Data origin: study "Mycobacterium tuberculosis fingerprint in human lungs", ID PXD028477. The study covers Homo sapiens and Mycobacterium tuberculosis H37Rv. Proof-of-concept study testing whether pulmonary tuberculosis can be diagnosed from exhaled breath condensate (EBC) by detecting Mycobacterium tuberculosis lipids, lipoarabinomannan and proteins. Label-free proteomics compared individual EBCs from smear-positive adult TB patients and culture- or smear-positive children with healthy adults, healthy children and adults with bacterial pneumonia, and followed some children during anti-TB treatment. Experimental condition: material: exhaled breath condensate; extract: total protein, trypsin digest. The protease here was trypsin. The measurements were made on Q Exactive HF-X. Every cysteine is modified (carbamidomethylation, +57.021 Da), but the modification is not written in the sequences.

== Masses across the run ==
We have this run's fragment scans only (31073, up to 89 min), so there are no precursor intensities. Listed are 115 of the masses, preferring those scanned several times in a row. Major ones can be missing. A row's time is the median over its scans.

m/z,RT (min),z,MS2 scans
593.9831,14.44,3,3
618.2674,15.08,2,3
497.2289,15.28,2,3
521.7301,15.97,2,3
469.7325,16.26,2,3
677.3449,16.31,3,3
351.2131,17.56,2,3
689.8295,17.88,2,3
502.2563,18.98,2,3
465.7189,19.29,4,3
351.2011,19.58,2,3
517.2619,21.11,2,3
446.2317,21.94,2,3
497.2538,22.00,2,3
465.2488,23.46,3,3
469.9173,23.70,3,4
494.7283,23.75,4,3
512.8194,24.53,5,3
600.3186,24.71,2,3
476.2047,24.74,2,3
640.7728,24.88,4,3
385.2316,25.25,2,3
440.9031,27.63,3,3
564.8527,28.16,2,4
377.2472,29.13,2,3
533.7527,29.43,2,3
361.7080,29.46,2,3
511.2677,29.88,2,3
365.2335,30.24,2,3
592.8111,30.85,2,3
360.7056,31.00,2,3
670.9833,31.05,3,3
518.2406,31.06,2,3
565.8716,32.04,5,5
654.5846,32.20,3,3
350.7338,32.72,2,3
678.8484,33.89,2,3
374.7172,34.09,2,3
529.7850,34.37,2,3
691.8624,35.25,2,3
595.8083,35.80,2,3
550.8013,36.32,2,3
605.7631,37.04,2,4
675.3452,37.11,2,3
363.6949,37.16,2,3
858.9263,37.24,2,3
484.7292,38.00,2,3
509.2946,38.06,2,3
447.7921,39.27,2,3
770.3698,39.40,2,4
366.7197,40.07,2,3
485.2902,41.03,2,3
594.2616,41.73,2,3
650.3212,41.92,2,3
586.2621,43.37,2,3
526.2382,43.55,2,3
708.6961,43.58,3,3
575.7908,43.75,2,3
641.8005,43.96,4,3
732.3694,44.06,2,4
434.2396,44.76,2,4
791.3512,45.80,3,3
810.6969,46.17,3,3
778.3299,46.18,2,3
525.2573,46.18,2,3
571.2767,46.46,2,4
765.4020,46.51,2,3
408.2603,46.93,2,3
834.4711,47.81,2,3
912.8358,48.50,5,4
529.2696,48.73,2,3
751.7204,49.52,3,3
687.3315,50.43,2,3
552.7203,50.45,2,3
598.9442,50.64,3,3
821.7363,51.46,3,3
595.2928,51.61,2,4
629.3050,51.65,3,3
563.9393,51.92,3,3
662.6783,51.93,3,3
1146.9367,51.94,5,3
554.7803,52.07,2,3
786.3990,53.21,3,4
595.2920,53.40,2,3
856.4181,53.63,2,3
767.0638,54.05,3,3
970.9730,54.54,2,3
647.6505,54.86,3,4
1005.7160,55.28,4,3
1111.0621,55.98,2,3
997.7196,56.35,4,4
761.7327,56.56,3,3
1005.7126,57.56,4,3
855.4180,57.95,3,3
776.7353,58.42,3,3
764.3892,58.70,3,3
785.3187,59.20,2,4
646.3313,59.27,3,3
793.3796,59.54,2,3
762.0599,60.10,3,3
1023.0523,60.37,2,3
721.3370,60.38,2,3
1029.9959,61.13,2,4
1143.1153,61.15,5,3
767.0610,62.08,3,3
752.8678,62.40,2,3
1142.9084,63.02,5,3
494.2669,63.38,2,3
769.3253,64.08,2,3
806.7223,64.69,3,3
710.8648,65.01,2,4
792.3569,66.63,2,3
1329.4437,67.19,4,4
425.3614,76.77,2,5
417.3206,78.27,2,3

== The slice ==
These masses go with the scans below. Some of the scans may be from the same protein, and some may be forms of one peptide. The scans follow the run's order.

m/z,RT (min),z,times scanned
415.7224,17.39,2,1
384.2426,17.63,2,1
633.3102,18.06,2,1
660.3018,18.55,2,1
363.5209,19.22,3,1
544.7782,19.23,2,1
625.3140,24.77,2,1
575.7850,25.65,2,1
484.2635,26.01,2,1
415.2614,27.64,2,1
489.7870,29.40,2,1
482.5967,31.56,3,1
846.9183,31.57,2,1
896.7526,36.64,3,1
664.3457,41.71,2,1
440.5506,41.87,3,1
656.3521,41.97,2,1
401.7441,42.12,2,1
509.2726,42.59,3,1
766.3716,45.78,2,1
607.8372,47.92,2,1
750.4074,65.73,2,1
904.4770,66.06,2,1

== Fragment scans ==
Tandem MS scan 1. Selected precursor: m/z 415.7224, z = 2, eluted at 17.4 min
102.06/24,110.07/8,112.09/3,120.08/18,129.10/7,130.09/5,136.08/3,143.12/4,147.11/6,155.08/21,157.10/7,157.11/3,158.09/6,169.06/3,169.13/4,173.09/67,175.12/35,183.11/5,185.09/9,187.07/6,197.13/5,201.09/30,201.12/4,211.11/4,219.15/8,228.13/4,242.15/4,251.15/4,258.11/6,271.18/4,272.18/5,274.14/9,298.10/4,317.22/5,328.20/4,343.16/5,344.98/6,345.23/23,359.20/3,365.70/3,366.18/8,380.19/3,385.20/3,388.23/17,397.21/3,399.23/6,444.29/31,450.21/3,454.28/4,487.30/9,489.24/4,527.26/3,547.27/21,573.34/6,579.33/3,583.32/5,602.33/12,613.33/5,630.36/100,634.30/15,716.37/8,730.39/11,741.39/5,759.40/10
Interpreted peaks: 175.12 [y1] | 345.23 [y3] | 444.29 [y4] | 573.34 [y5] | 630.36 [y6] | 759.40 [y7] | 201.09 [b2] | 258.11 [b3] | 157.11 [y1-H2O] | 158.09 [y1-NH3] | 271.18 [y2-NH3] | 328.20 [y3-NH3] | 613.33 [y6-NH3] | 741.39 [y7-H2O] | 173.09 [a2] | 129.10 [internal-VG-CO] | 157.10 [internal-VG] | 169.06 [internal-EG-H2O] | 187.07 [internal-EG] | 343.16 [internal-GEVG] | 102.06 [immonium E] | 112.09 [immonium R-NH3]
Best candidate: AEGEVGLR (99%)

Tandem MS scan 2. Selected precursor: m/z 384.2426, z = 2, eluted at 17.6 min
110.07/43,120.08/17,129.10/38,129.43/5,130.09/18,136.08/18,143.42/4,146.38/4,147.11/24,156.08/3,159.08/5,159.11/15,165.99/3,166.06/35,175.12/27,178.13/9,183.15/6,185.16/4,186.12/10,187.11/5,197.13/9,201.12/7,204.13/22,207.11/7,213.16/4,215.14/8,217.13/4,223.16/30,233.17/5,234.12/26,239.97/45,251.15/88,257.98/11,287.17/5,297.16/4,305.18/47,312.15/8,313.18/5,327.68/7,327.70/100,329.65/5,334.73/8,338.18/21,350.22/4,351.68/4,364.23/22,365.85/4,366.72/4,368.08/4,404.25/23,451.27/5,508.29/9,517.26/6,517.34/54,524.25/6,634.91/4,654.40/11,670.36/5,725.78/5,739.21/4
Interpreted peaks: 147.11 [y1] | 204.13 [y2] | 305.18 [y3] | 404.25 [y4] | 517.34 [y5] | 654.40 [y6] | 327.70 [y6²⁺] | 251.15 [b2] | 364.23 [b3] | 129.10 [y1-H2O] | 130.09 [y1-NH3] | 186.12 [y2-H2O] | 187.11 [y2-NH3] | 287.17 [y3-H2O] | 223.16 [a2] | 159.08 [internal-TG] | 185.16 [internal-LV-CO] | 201.12 [internal-VT] | 213.16 [internal-LV] | 350.22 [internal-HLV] | 451.27 [internal-HLVT] | 110.07 [immonium H]
Best candidate: LHLVTGK (99%)

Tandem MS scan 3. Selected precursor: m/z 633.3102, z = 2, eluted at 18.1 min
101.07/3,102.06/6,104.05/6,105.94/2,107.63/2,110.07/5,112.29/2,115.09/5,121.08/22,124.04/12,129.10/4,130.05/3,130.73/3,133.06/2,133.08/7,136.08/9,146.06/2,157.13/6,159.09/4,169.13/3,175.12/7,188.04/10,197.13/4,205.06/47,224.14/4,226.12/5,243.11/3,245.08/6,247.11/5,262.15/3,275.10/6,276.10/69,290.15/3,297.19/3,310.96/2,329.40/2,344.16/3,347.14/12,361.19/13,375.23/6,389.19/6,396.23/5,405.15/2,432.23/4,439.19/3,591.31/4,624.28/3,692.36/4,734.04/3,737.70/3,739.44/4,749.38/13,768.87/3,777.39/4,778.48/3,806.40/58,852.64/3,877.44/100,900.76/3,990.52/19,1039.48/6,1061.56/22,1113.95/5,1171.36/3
Interpreted peaks: 175.12 [y1] | 375.23 [y3] | 591.31 [y5] | 692.36 [y6] | 749.38 [y7] | 806.40 [y8] | 877.44 [y9] | 990.52 [y10] | 1061.56 [y11] | 205.06 [b2] | 276.10 [b3] | 389.19 [b4] | 396.23 [b5-CH4SO] | 361.19 [a4] | 102.06 [immonium E]
Best candidate: GM(+15.99)AIAGGTSEVTR (99%)

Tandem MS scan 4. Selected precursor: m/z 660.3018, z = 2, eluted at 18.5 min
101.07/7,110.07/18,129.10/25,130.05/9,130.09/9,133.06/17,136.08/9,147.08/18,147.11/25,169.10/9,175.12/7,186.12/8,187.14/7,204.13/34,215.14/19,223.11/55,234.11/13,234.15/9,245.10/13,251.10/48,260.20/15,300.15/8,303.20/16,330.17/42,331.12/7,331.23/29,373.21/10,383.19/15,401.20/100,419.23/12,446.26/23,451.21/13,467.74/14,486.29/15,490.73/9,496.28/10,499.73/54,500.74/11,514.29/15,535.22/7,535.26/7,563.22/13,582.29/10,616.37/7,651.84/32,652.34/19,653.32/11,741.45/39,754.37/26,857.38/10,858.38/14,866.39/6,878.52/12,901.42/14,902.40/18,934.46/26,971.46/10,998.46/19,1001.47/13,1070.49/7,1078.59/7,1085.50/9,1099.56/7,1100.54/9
Interpreted peaks: 147.11 [y1] | 234.15 [y2] | 419.23 [y4] | 582.29 [y5] | 653.32 [y6] | 754.37 [y7] | 901.42 [y8] | 451.21 [y8²⁺] | 998.46 [y9] | 499.73 [y9²⁺] | 251.10 [b2] | 129.10 [y1-H2O] | 130.09 [y1-NH3] | 934.46 [y9-CH4SO] | 467.74 [y9-CH4SO²⁺] | 490.73 [y9-H2O²⁺] | 223.11 [a2] | 101.07 [immonium Q] | 136.08 [immonium Y]
Best candidate: SYAPM(+15.99)TAYGQSK (99%)
Further peaks fit a co-eluting peptide: QNAEHPIEVVGK, 2+, precursor 660.85. Ions: 204.13 [y2] | 303.20 [y3] | 741.45 [y7] | 878.52 [y8] | 1078.59 [y10]

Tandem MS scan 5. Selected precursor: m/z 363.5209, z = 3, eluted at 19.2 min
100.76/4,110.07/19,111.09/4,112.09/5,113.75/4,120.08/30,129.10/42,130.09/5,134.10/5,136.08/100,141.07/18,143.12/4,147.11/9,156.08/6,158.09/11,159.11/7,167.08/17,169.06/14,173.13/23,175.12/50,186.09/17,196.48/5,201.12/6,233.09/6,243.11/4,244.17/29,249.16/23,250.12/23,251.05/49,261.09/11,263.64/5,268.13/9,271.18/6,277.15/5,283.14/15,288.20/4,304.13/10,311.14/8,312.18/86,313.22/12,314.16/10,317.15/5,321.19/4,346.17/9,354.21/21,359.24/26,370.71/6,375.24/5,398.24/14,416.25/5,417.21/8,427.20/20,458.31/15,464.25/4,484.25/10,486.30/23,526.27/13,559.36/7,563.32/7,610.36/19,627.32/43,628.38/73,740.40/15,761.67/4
Interpreted peaks: 175.12 [y1] | 312.18 [y2] | 427.20 [y3] | 526.27 [y4] | 263.64 [y4²⁺] | 627.32 [y5] | 314.16 [y5²⁺] | 740.40 [y6] | 370.71 [y6²⁺] | 186.09 [b2] | 169.06 [b2-NH3] | 158.09 [a2] | 110.07 [immonium H] | 112.09 [immonium R-NH3] | 136.08 [immonium Y]
Best candidate: ANYLTVDHR (99%)

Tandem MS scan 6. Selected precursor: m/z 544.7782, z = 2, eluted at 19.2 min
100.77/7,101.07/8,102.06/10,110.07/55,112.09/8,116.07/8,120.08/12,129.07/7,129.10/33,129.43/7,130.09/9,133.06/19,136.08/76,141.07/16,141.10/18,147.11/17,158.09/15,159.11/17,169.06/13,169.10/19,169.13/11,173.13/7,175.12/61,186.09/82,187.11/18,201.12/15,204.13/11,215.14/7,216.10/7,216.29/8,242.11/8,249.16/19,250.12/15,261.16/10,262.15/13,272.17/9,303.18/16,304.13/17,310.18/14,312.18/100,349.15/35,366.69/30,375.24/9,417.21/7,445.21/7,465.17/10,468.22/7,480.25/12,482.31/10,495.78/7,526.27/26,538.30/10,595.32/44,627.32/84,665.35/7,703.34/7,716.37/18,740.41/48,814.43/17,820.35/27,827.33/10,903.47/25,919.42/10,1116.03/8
The same neutral mass as scan 5, at another charge and at about the same time. Recurring here: scan 5's b2, y1, y2, y4, y5 and y6.
Interpreted peaks: 175.12 [y1] | 312.18 [y2] | 526.27 [y4] | 627.32 [y5] | 740.41 [y6] | 903.47 [y7] | 186.09 [b2] | 349.15 [b3] | 169.06 [b2-NH3] | 445.21 [b4-NH3] | 158.09 [a2] | 173.13 [internal-TV-CO] | 201.12 [internal-TV] | 215.14 [internal-LT] | 110.07 [immonium H] | 112.09 [immonium R-NH3] | 136.08 [immonium Y]
Best candidate: ANYLTVDHR (99%)

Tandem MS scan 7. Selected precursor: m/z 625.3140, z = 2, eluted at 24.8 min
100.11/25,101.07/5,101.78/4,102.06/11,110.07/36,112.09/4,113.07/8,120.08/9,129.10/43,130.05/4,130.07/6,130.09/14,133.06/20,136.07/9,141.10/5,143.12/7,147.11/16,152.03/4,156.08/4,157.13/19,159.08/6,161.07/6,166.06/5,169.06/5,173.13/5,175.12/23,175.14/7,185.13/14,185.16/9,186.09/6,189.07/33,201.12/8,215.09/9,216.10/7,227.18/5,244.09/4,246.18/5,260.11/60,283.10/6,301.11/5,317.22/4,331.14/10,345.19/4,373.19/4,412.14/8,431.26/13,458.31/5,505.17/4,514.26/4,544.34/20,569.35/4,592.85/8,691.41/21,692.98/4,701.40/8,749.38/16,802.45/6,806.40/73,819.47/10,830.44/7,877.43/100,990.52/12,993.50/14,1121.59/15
Relative to scan 3, this peptide measures about 15.99 Da lighter. The peaks in common include that scan's y1, y7, y8, y9 and y10. Shifted by that mass: scan 3's b2 to 189.07, b3 to 260.11, b4 to 373.19.
Interpreted peaks: 175.12 [y1] | 749.38 [y7] | 806.40 [y8] | 877.43 [y9] | 990.52 [y10] | 189.07 [b2] | 260.11 [b3] | 373.19 [b4] | 161.07 [a2] | 345.19 [a4] | 186.09 [internal-AGG] | 216.10 [internal-GGT] | 102.06 [immonium E] | 112.09 [immonium R-NH3]
Best candidate: GMAIAGGTSEVTR (99%)

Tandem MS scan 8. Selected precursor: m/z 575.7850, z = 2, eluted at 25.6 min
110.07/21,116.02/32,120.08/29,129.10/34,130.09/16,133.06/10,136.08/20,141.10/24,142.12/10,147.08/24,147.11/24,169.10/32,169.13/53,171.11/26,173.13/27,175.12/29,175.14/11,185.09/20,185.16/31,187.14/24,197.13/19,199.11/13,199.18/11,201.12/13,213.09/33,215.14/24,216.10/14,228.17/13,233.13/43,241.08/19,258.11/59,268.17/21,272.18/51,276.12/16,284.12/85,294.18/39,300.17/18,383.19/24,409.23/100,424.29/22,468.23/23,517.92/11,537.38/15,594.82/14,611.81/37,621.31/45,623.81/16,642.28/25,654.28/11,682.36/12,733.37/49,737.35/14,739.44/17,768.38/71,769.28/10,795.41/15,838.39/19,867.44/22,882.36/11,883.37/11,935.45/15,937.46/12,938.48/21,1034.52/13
Interpreted peaks: 175.12 [y1] | 409.23 [y3] | 621.31 [y5] | 768.38 [y6] | 867.44 [y7] | 938.48 [y8] | 213.09 [b2] | 284.12 [b3] | 383.19 [b4] | 185.09 [a2] | 268.17 [internal-PAV] | 110.07 [immonium H] | 120.08 [immonium F]
Best candidate: DPAVFPDPHR (99%)

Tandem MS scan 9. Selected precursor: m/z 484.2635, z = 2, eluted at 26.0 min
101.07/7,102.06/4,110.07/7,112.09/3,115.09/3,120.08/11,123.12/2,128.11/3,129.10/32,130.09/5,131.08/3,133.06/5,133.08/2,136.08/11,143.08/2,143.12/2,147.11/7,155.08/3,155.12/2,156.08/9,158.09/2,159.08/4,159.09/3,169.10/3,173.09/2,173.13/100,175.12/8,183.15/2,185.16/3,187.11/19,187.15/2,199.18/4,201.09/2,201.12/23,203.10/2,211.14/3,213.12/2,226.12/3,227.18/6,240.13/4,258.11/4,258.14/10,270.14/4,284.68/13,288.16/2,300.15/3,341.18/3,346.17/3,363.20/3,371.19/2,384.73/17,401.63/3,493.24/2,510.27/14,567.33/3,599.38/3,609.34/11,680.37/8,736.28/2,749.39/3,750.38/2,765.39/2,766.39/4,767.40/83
Interpreted peaks: 175.12 [y1] | 363.20 [y3] | 510.27 [y4] | 609.34 [y5] | 680.37 [y6] | 767.40 [y7] | 201.12 [b2] | 288.16 [b3] | 158.09 [y1-NH3] | 346.17 [y3-NH3] | 493.24 [y4-NH3] | 749.39 [y7-H2O] | 750.38 [y7-NH3] | 270.14 [b3-H2O] | 341.18 [b4-H2O] | 173.13 [a2] | 131.08 [internal-SA-CO] | 159.08 [internal-SA] | 169.10 [internal-VS-H2O] | 187.11 [internal-VS] | 240.13 [internal-VSA-H2O] | 258.14 [internal-VSA] | 112.09 [immonium R-NH3] | 120.08 [immonium F]
Best candidate: TVSAVFTSR (99%)

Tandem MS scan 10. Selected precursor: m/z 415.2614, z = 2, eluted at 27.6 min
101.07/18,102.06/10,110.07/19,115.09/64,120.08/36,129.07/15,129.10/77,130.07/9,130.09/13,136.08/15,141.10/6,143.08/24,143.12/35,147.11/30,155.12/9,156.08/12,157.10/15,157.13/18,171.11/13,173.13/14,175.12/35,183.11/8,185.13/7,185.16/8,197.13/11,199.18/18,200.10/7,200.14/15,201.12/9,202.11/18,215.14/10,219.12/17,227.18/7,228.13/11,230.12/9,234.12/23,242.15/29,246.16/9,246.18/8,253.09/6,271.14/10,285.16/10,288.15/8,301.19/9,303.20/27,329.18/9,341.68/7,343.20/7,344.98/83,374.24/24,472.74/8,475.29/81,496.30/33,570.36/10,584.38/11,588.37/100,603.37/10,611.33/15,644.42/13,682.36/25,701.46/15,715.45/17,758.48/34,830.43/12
Interpreted peaks: 147.11 [y1] | 246.18 [y2] | 303.20 [y3] | 374.24 [y4] | 475.29 [y5] | 588.37 [y6] | 701.46 [y7] | 758.48 [y8] | 129.07 [b2] | 242.15 [b3] | 129.10 [y1-H2O] | 130.09 [y1-NH3] | 570.36 [y6-H2O] | 101.07 [a2] | 228.13 [internal-AGV] | 230.12 [internal-TAG] | 329.18 [internal-TAGV] | 343.20 [internal-LTAG]
Best candidate: AGLLTAGVK (99%)
Further peaks fit a co-eluting peptide: AAGVNFADHLAR, 3+, precursor 414.55. Ions: 143.08 [b2] | 175.12 [y1] | 200.10 [b3] | 246.16 [y2] | 496.30 [y4] | 611.33 [y5] | 682.36 [y6]

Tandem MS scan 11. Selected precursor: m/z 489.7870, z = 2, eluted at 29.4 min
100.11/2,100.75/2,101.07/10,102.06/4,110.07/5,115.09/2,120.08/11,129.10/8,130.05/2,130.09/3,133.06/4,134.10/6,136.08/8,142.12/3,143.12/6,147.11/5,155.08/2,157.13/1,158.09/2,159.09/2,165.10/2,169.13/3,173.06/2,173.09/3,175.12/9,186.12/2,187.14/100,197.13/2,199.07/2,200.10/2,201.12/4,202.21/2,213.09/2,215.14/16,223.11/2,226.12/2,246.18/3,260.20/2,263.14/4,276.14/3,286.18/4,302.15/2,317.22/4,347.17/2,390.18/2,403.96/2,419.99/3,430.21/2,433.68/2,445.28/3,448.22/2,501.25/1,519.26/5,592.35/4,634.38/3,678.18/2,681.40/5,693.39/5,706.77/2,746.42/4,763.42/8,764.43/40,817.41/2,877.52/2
Interpreted peaks: 147.11 [y1] | 246.18 [y2] | 317.22 [y3] | 445.28 [y4] | 592.35 [y5] | 693.39 [y6] | 764.43 [y7] | 877.52 [y8] | 215.14 [b2] | 286.18 [b3] | 129.10 [y1-H2O] | 130.09 [y1-NH3] | 746.42 [y7-H2O] | 197.13 [b2-H2O] | 187.14 [a2] | 155.08 [internal-AT-H2O] | 173.09 [internal-AT] | 200.10 [internal-QA] | 276.14 [internal-FQ] | 347.17 [internal-FQA] | 448.22 [internal-ATFQ] | 101.07 [immonium Q] | 120.08 [immonium F]
Best candidate: TIATFQAVK (99%)

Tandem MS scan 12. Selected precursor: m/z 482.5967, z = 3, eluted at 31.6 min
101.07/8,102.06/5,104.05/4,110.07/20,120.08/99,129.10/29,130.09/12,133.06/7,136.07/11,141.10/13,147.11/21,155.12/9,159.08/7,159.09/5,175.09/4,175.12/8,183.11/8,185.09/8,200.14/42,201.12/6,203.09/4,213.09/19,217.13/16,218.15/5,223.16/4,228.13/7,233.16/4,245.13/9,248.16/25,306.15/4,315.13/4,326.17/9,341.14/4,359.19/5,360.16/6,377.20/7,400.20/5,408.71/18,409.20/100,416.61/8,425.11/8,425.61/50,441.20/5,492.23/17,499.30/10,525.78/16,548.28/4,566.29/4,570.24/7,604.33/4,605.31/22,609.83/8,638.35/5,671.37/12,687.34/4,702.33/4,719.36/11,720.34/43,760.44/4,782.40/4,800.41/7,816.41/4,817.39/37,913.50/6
Interpreted peaks: 147.11 [y1] | 218.15 [y2] | 671.37 [y6] | 800.41 [y7] | 913.50 [y8] | 525.78 [y9²⁺] | 609.83 [y11²⁺] | 228.13 [b2] | 129.10 [y1-H2O] | 130.09 [y1-NH3] | 201.12 [y2-NH3] | 782.40 [y7-H2O] | 200.14 [a2] | 101.07 [immonium Q] | 102.06 [immonium E] | 110.07 [immonium H]
Best candidate: NIPAHLEPQDLAK (99%)

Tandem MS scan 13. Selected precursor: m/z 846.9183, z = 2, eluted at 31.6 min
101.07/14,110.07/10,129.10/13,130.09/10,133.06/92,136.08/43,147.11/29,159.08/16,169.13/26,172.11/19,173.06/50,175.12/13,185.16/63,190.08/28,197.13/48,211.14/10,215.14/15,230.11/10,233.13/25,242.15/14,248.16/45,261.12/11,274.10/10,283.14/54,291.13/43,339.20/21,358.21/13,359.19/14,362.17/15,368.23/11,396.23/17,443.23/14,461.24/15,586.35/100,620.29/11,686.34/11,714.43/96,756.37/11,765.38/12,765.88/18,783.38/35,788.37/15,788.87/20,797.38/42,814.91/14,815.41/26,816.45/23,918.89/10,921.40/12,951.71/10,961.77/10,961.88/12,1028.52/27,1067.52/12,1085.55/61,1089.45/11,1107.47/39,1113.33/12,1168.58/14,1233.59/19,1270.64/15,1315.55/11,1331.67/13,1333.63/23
Interpreted peaks: 147.11 [y1] | 248.16 [y2] | 586.35 [y5] | 816.45 [y7] | 1028.52 [y9] | 1085.55 [y10] | 1333.63 [y12] | 797.38 [y14²⁺] | 197.13 [b2] | 461.24 [b4] | 1107.47 [b10] | 129.10 [y1-H2O] | 130.09 [y1-NH3] | 358.21 [y3-H2O] | 359.19 [y3-NH3] | 1168.58 [y11-CH4SO] | 765.38 [y14-CH4SO²⁺] | 788.37 [y14-H2O²⁺] | 443.23 [b4-H2O] | 1089.45 [b10-H2O] | 169.13 [a2] | 814.91 [parent-CH4SO²⁺] | 339.20 [internal-PLQ] | 362.17 [internal-PYT] | 101.07 [immonium Q] | 136.08 [immonium Y] | 765.88 [y14-CH4SO²⁺+i] | 788.87 [y14-H2O²⁺+i] | 815.41 [parent-CH4SO²⁺+i]
Best candidate: VPYTM(+15.99)GPDTEPLQTK (90%)

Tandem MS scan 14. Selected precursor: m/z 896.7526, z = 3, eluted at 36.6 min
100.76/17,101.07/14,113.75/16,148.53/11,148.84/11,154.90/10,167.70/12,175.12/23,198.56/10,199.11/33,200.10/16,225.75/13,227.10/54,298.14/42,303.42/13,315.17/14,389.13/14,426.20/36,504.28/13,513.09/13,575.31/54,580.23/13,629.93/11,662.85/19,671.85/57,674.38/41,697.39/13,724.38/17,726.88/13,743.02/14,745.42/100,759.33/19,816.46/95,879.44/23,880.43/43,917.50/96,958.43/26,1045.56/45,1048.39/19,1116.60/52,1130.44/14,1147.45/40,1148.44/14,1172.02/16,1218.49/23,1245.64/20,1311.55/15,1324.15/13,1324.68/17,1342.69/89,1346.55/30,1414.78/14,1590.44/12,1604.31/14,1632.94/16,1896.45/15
Interpreted peaks: 175.12 [y1] | 504.28 [y4] | 575.31 [y5] | 674.38 [y6] | 745.42 [y7] | 816.46 [y8] | 917.50 [y9] | 1045.56 [y10] | 1116.60 [y11] | 1245.64 [y12] | 1342.69 [y13] | 671.85 [y13²⁺] | 389.13 [b4] | 1048.39 [b10] | 1147.45 [b11] | 1218.49 [b12] | 1346.55 [b13] | 1324.68 [y13-H2O] | 662.85 [y13-H2O²⁺] | 726.88 [y14-H2O²⁺] | 1130.44 [b11-NH3] | 199.11 [internal-PT] | 200.10 [internal-AQ] | 227.10 [internal-PE] | 298.14 [internal-PEA] | 426.20 [internal-AQPE] | 101.07 [immonium Q]
Best candidate: ADDSPTGEM(+15.99)QVAQPEAQTAAVATVER (99%)

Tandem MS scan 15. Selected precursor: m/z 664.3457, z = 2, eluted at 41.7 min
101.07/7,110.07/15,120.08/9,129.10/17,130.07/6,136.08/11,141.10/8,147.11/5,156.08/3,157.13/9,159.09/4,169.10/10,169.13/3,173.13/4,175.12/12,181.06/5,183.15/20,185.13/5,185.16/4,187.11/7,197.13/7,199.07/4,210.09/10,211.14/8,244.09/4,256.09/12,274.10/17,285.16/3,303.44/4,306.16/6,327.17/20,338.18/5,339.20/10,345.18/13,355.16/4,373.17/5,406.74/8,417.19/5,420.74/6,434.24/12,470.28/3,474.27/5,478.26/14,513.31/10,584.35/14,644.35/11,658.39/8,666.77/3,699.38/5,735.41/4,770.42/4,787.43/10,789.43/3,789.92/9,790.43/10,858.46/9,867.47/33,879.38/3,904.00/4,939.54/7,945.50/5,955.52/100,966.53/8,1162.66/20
Interpreted peaks: 175.12 [y1] | 474.27 [y4] | 658.39 [y6] | 787.43 [y7] | 858.46 [y8] | 955.52 [y9] | 478.26 [y9²⁺] | 274.10 [b3] | 373.17 [b4] | 199.07 [b2-H2O] | 256.09 [b3-H2O] | 355.16 [b4-H2O] | 345.18 [a4]
Best candidate: ESGVPAEALALDR (99%)
Further peaks fit a co-eluting peptide: LAPIQPAHPVVPADAPGALR, 3+, precursor 664.05. Ions: 185.13 [b2] | 513.31 [y5] | 584.35 [y6] | 699.38 [y7] | 770.42 [y8] | 867.47 [y9] | 966.53 [y10] | 1162.66 [y12]

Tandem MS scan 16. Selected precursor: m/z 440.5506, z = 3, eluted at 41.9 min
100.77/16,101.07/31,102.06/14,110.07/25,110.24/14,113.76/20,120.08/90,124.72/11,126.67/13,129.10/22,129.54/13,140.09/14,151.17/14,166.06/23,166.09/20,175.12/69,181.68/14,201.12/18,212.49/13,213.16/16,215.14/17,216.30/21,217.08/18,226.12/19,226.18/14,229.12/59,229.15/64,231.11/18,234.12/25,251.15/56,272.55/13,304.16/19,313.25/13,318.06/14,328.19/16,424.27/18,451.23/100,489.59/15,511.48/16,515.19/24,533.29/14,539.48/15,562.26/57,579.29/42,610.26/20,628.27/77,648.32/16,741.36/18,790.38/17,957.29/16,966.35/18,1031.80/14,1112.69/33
Interpreted peaks: 175.12 [y1] | 304.16 [y2] | 451.23 [y3] | 226.12 [y3²⁺] | 579.29 [y4] | 251.15 [b2] | 628.27 [b5] | 741.36 [b6] | 562.26 [y4-NH3] | 790.38 [y6-NH3] | 610.26 [b5-H2O] | 201.12 [internal-DL-CO] | 229.12 [internal-DL] | 515.19 [internal-HFDD] | 101.07 [immonium Q] | 102.06 [immonium E] | 110.07 [immonium H] | 120.08 [immonium F]
Best candidate: IHFDDLQFER (99%)

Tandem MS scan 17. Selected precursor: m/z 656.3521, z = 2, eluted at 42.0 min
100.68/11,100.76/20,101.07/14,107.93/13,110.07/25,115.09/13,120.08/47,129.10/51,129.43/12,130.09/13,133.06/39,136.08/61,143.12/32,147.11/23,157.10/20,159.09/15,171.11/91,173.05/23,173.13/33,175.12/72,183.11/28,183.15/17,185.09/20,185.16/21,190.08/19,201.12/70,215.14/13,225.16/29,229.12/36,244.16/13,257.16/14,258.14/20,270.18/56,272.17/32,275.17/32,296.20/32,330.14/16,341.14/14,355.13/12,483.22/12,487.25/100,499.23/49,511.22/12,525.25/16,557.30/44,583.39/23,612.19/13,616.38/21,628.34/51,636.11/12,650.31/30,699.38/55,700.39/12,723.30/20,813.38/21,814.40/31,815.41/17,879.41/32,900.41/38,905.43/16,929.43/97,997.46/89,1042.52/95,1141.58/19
Interpreted peaks: 175.12 [y1] | 557.30 [y5] | 628.34 [y6] | 699.38 [y7] | 929.43 [y9] | 1042.52 [y10] | 1141.58 [y11] | 171.11 [b2] | 270.18 [b3] | 143.12 [a2]
Best candidate: VAVLDDAAGPLDR (99%)

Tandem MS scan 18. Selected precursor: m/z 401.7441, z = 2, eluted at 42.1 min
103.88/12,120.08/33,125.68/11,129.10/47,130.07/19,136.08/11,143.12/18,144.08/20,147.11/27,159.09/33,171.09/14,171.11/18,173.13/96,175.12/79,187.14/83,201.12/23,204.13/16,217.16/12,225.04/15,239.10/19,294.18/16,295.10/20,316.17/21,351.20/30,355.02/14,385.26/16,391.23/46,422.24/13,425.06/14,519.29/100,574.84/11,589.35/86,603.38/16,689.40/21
Interpreted peaks: 147.11 [y1] | 204.13 [y2] | 351.20 [y3] | 422.24 [y4] | 519.29 [y5] | 689.40 [y7] | 171.11 [b2] | 129.10 [y1-H2O] | 143.12 [a2] | 316.17 [internal-PAF] | 120.08 [immonium F]
Best candidate: IGIPAFGK (99%)

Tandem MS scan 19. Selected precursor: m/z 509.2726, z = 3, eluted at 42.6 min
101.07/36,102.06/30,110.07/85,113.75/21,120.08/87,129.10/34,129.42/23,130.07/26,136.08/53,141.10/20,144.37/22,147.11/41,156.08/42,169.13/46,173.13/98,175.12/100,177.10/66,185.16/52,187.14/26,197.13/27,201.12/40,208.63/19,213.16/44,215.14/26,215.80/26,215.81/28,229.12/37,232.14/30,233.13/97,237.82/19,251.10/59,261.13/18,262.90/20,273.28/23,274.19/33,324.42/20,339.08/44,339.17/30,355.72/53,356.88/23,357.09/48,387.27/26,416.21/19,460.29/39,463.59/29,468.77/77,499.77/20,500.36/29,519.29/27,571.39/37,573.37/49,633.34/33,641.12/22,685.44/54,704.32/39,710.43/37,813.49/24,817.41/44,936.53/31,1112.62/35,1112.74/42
Interpreted peaks: 175.12 [y1] | 460.29 [y4] | 573.37 [y5] | 710.43 [y6] | 355.72 [y6²⁺] | 936.53 [y8] | 468.77 [y8²⁺] | 519.29 [y9²⁺] | 633.34 [y11²⁺] | 261.13 [b2] | 197.13 [b2-CH4SO] | 233.13 [a2] | 102.06 [immonium E] | 110.07 [immonium H]
Best candidate: M(+15.99)LLDTPEHLATLR (99%)

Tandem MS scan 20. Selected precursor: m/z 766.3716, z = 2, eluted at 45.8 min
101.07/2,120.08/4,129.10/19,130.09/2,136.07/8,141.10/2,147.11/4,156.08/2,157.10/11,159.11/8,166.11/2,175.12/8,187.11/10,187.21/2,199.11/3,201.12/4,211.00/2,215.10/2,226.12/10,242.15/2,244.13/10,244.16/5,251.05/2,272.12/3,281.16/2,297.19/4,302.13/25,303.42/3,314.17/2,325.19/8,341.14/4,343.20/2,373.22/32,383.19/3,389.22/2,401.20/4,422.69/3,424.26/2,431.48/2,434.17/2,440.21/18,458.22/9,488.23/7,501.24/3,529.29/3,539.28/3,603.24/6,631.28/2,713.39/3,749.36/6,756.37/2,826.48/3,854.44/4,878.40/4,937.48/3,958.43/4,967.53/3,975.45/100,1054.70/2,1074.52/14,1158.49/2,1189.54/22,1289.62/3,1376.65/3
Interpreted peaks: 175.12 [y1] | 373.22 [y3] | 749.36 [y6] | 878.40 [y7] | 975.45 [y8] | 488.23 [y8²⁺] | 1074.52 [y9] | 1189.54 [y10] | 157.10 [b2] | 244.13 [b3] | 343.20 [b4] | 458.22 [b5] | 958.43 [y8-NH3] | 226.12 [b3-H2O] | 325.19 [b4-H2O] | 440.21 [b5-H2O] | 539.28 [b6-H2O] | 129.10 [a2] | 159.11 [internal-VS-CO] | 187.11 [internal-VS] | 199.11 [internal-PT] | 215.10 [internal-VD] | 302.13 [internal-SVD] | 314.17 [internal-VDV] | 341.14 [internal-PEN] | 401.20 [internal-VSVD] | 603.24 [internal-PENFD] | 120.08 [immonium F]
Best candidate: GVSVDVPENFDPTR (99%)

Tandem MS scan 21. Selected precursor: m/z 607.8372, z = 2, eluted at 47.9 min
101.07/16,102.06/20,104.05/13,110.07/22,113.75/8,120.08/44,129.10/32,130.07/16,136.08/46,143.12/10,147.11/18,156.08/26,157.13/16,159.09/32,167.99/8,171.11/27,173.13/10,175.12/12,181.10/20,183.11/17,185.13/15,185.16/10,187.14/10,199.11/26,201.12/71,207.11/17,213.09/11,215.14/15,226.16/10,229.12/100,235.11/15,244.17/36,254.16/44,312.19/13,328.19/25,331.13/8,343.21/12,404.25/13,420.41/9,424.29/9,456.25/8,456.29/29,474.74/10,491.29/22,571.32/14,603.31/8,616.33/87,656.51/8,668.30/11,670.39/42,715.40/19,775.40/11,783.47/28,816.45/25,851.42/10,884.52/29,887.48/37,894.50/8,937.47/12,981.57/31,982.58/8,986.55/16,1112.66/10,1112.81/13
Interpreted peaks: 147.11 [y1] | 404.25 [y4] | 616.33 [y6] | 715.40 [y7] | 816.45 [y8] | 887.48 [y9] | 986.55 [y10] | 229.12 [b2] | 328.19 [b3] | 129.10 [y1-H2O] | 201.12 [a2]
Best candidate: DLVATVPDLSGK (99%)

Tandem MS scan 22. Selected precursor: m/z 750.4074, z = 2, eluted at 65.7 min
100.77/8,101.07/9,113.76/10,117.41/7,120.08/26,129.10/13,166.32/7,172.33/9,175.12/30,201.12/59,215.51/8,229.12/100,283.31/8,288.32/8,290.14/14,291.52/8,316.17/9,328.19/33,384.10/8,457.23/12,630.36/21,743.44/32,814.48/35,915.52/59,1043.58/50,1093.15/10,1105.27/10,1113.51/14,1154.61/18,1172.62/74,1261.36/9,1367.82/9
Interpreted peaks: 175.12 [y1] | 290.14 [y2] | 630.36 [y5] | 743.44 [y6] | 814.48 [y7] | 915.52 [y8] | 1043.58 [y9] | 1172.62 [y10] | 229.12 [b2] | 328.19 [b3] | 457.23 [b4] | 1154.61 [y10-H2O] | 201.12 [a2] | 101.07 [immonium Q]
Best candidate: DLVEQTAINLLDR (99%)

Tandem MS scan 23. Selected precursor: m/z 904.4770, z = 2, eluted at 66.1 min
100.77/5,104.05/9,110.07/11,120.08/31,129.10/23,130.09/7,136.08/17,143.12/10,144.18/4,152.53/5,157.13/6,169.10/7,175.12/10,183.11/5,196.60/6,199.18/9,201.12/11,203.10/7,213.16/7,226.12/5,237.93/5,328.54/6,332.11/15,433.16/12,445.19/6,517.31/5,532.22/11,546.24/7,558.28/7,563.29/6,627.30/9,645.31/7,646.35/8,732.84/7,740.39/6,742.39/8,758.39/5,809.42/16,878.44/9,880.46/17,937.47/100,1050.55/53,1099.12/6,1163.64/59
Interpreted peaks: 175.12 [y1] | 517.31 [y5] | 646.35 [y6] | 809.42 [y7] | 880.46 [y8] | 937.47 [y9] | 1050.55 [y10] | 1163.64 [y11] | 201.12 [b2] | 532.22 [b5] | 645.31 [b6] | 758.39 [b7] | 183.11 [b2-H2O] | 627.30 [b6-H2O] | 740.39 [b7-H2O] | 203.10 [internal-TT] | 332.11 [internal-TDD] | 433.16 [internal-TTDD] | 445.19 [internal-TDDI] | 136.08 [immonium Y]
Best candidate: VTTDDILLGAYESALAR (99%)

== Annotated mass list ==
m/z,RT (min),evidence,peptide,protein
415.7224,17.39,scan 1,AEGEVGLR,cyp140
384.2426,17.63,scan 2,LHLVTGK,bagA
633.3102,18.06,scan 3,GM(+15.99)AIAGGTSEVTR,fadE22
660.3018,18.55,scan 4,SYAPM(+15.99)TAYGQSK,Possible oxidoreductase (O53537)
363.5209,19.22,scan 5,ANYLTVDHR,cyp140
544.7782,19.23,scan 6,ANYLTVDHR,cyp140
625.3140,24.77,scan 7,GMAIAGGTSEVTR,fadE22
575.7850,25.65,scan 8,DPAVFPDPHR,cyp140
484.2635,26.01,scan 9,TVSAVFTSR,cyp140
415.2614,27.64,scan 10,AGLLTAGVK,bagA
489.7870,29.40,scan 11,TIATFQAVK,fadE22
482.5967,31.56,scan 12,NIPAHLEPQDLAK,bagA
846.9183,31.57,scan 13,VPYTM(+15.99)GPDTEPLQTK,Rv0940c
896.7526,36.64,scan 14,ADDSPTGEM(+15.99)QVAQPEAQTAAVATVER,Probable conserved transmembrane protein (P95017)
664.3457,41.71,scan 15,ESGVPAEALALDR,hemA
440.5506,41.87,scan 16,IHFDDLQFER,Possible oxidoreductase (O53537)
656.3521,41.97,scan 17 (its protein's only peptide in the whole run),VAVLDDAAGPLDR,Rv1367c (rests on one peptide)
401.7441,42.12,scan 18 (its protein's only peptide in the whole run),IGIPAFGK,Rv2102 (rests on one peptide)
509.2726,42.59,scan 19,M(+15.99)LLDTPEHLATLR,cyp140
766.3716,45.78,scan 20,GVSVDVPENFDPTR,fadE22
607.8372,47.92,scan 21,DLVATVPDLSGK,Possible oxidoreductase (O53537)
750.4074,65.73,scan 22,DLVEQTAINLLDR,cyp140
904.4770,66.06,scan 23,VTTDDILLGAYESALAR,fadE22

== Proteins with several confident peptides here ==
- Scans 1, 5, 6, 8, 9, 19 and 22: 6 peptides of Putative cytochrome P450 140 (cyp140, P9WPL9, Mycobacterium tuberculosis). These scans cover residues 59-67, 125-133, 140-152, 285-297, 351-360 and 389-396 of its 438 residues.
- Scans 2, 10 and 12: 3 peptides of ATPase BagA (bagA, P9WKX5, Mycobacterium tuberculosis). These scans cover residues 23-29, 242-254 and 267-275 of its 340 residues.
- Scans 3, 7, 11, 20 and 23: 4 peptides of Probable acyl-CoA dehydrogenase FadE22 (fadE22, I6X654, Mycobacterium tuberculosis). These scans cover residues 168-181, 193-209, 242-250 and 692-704 of its 721 residues.
- Scans 4, 16 and 21: 3 peptides of Possible oxidoreductase (Rv2263, O53537, Mycobacterium tuberculosis). These scans cover residues 4-15 and 159-180 of its 317 residues.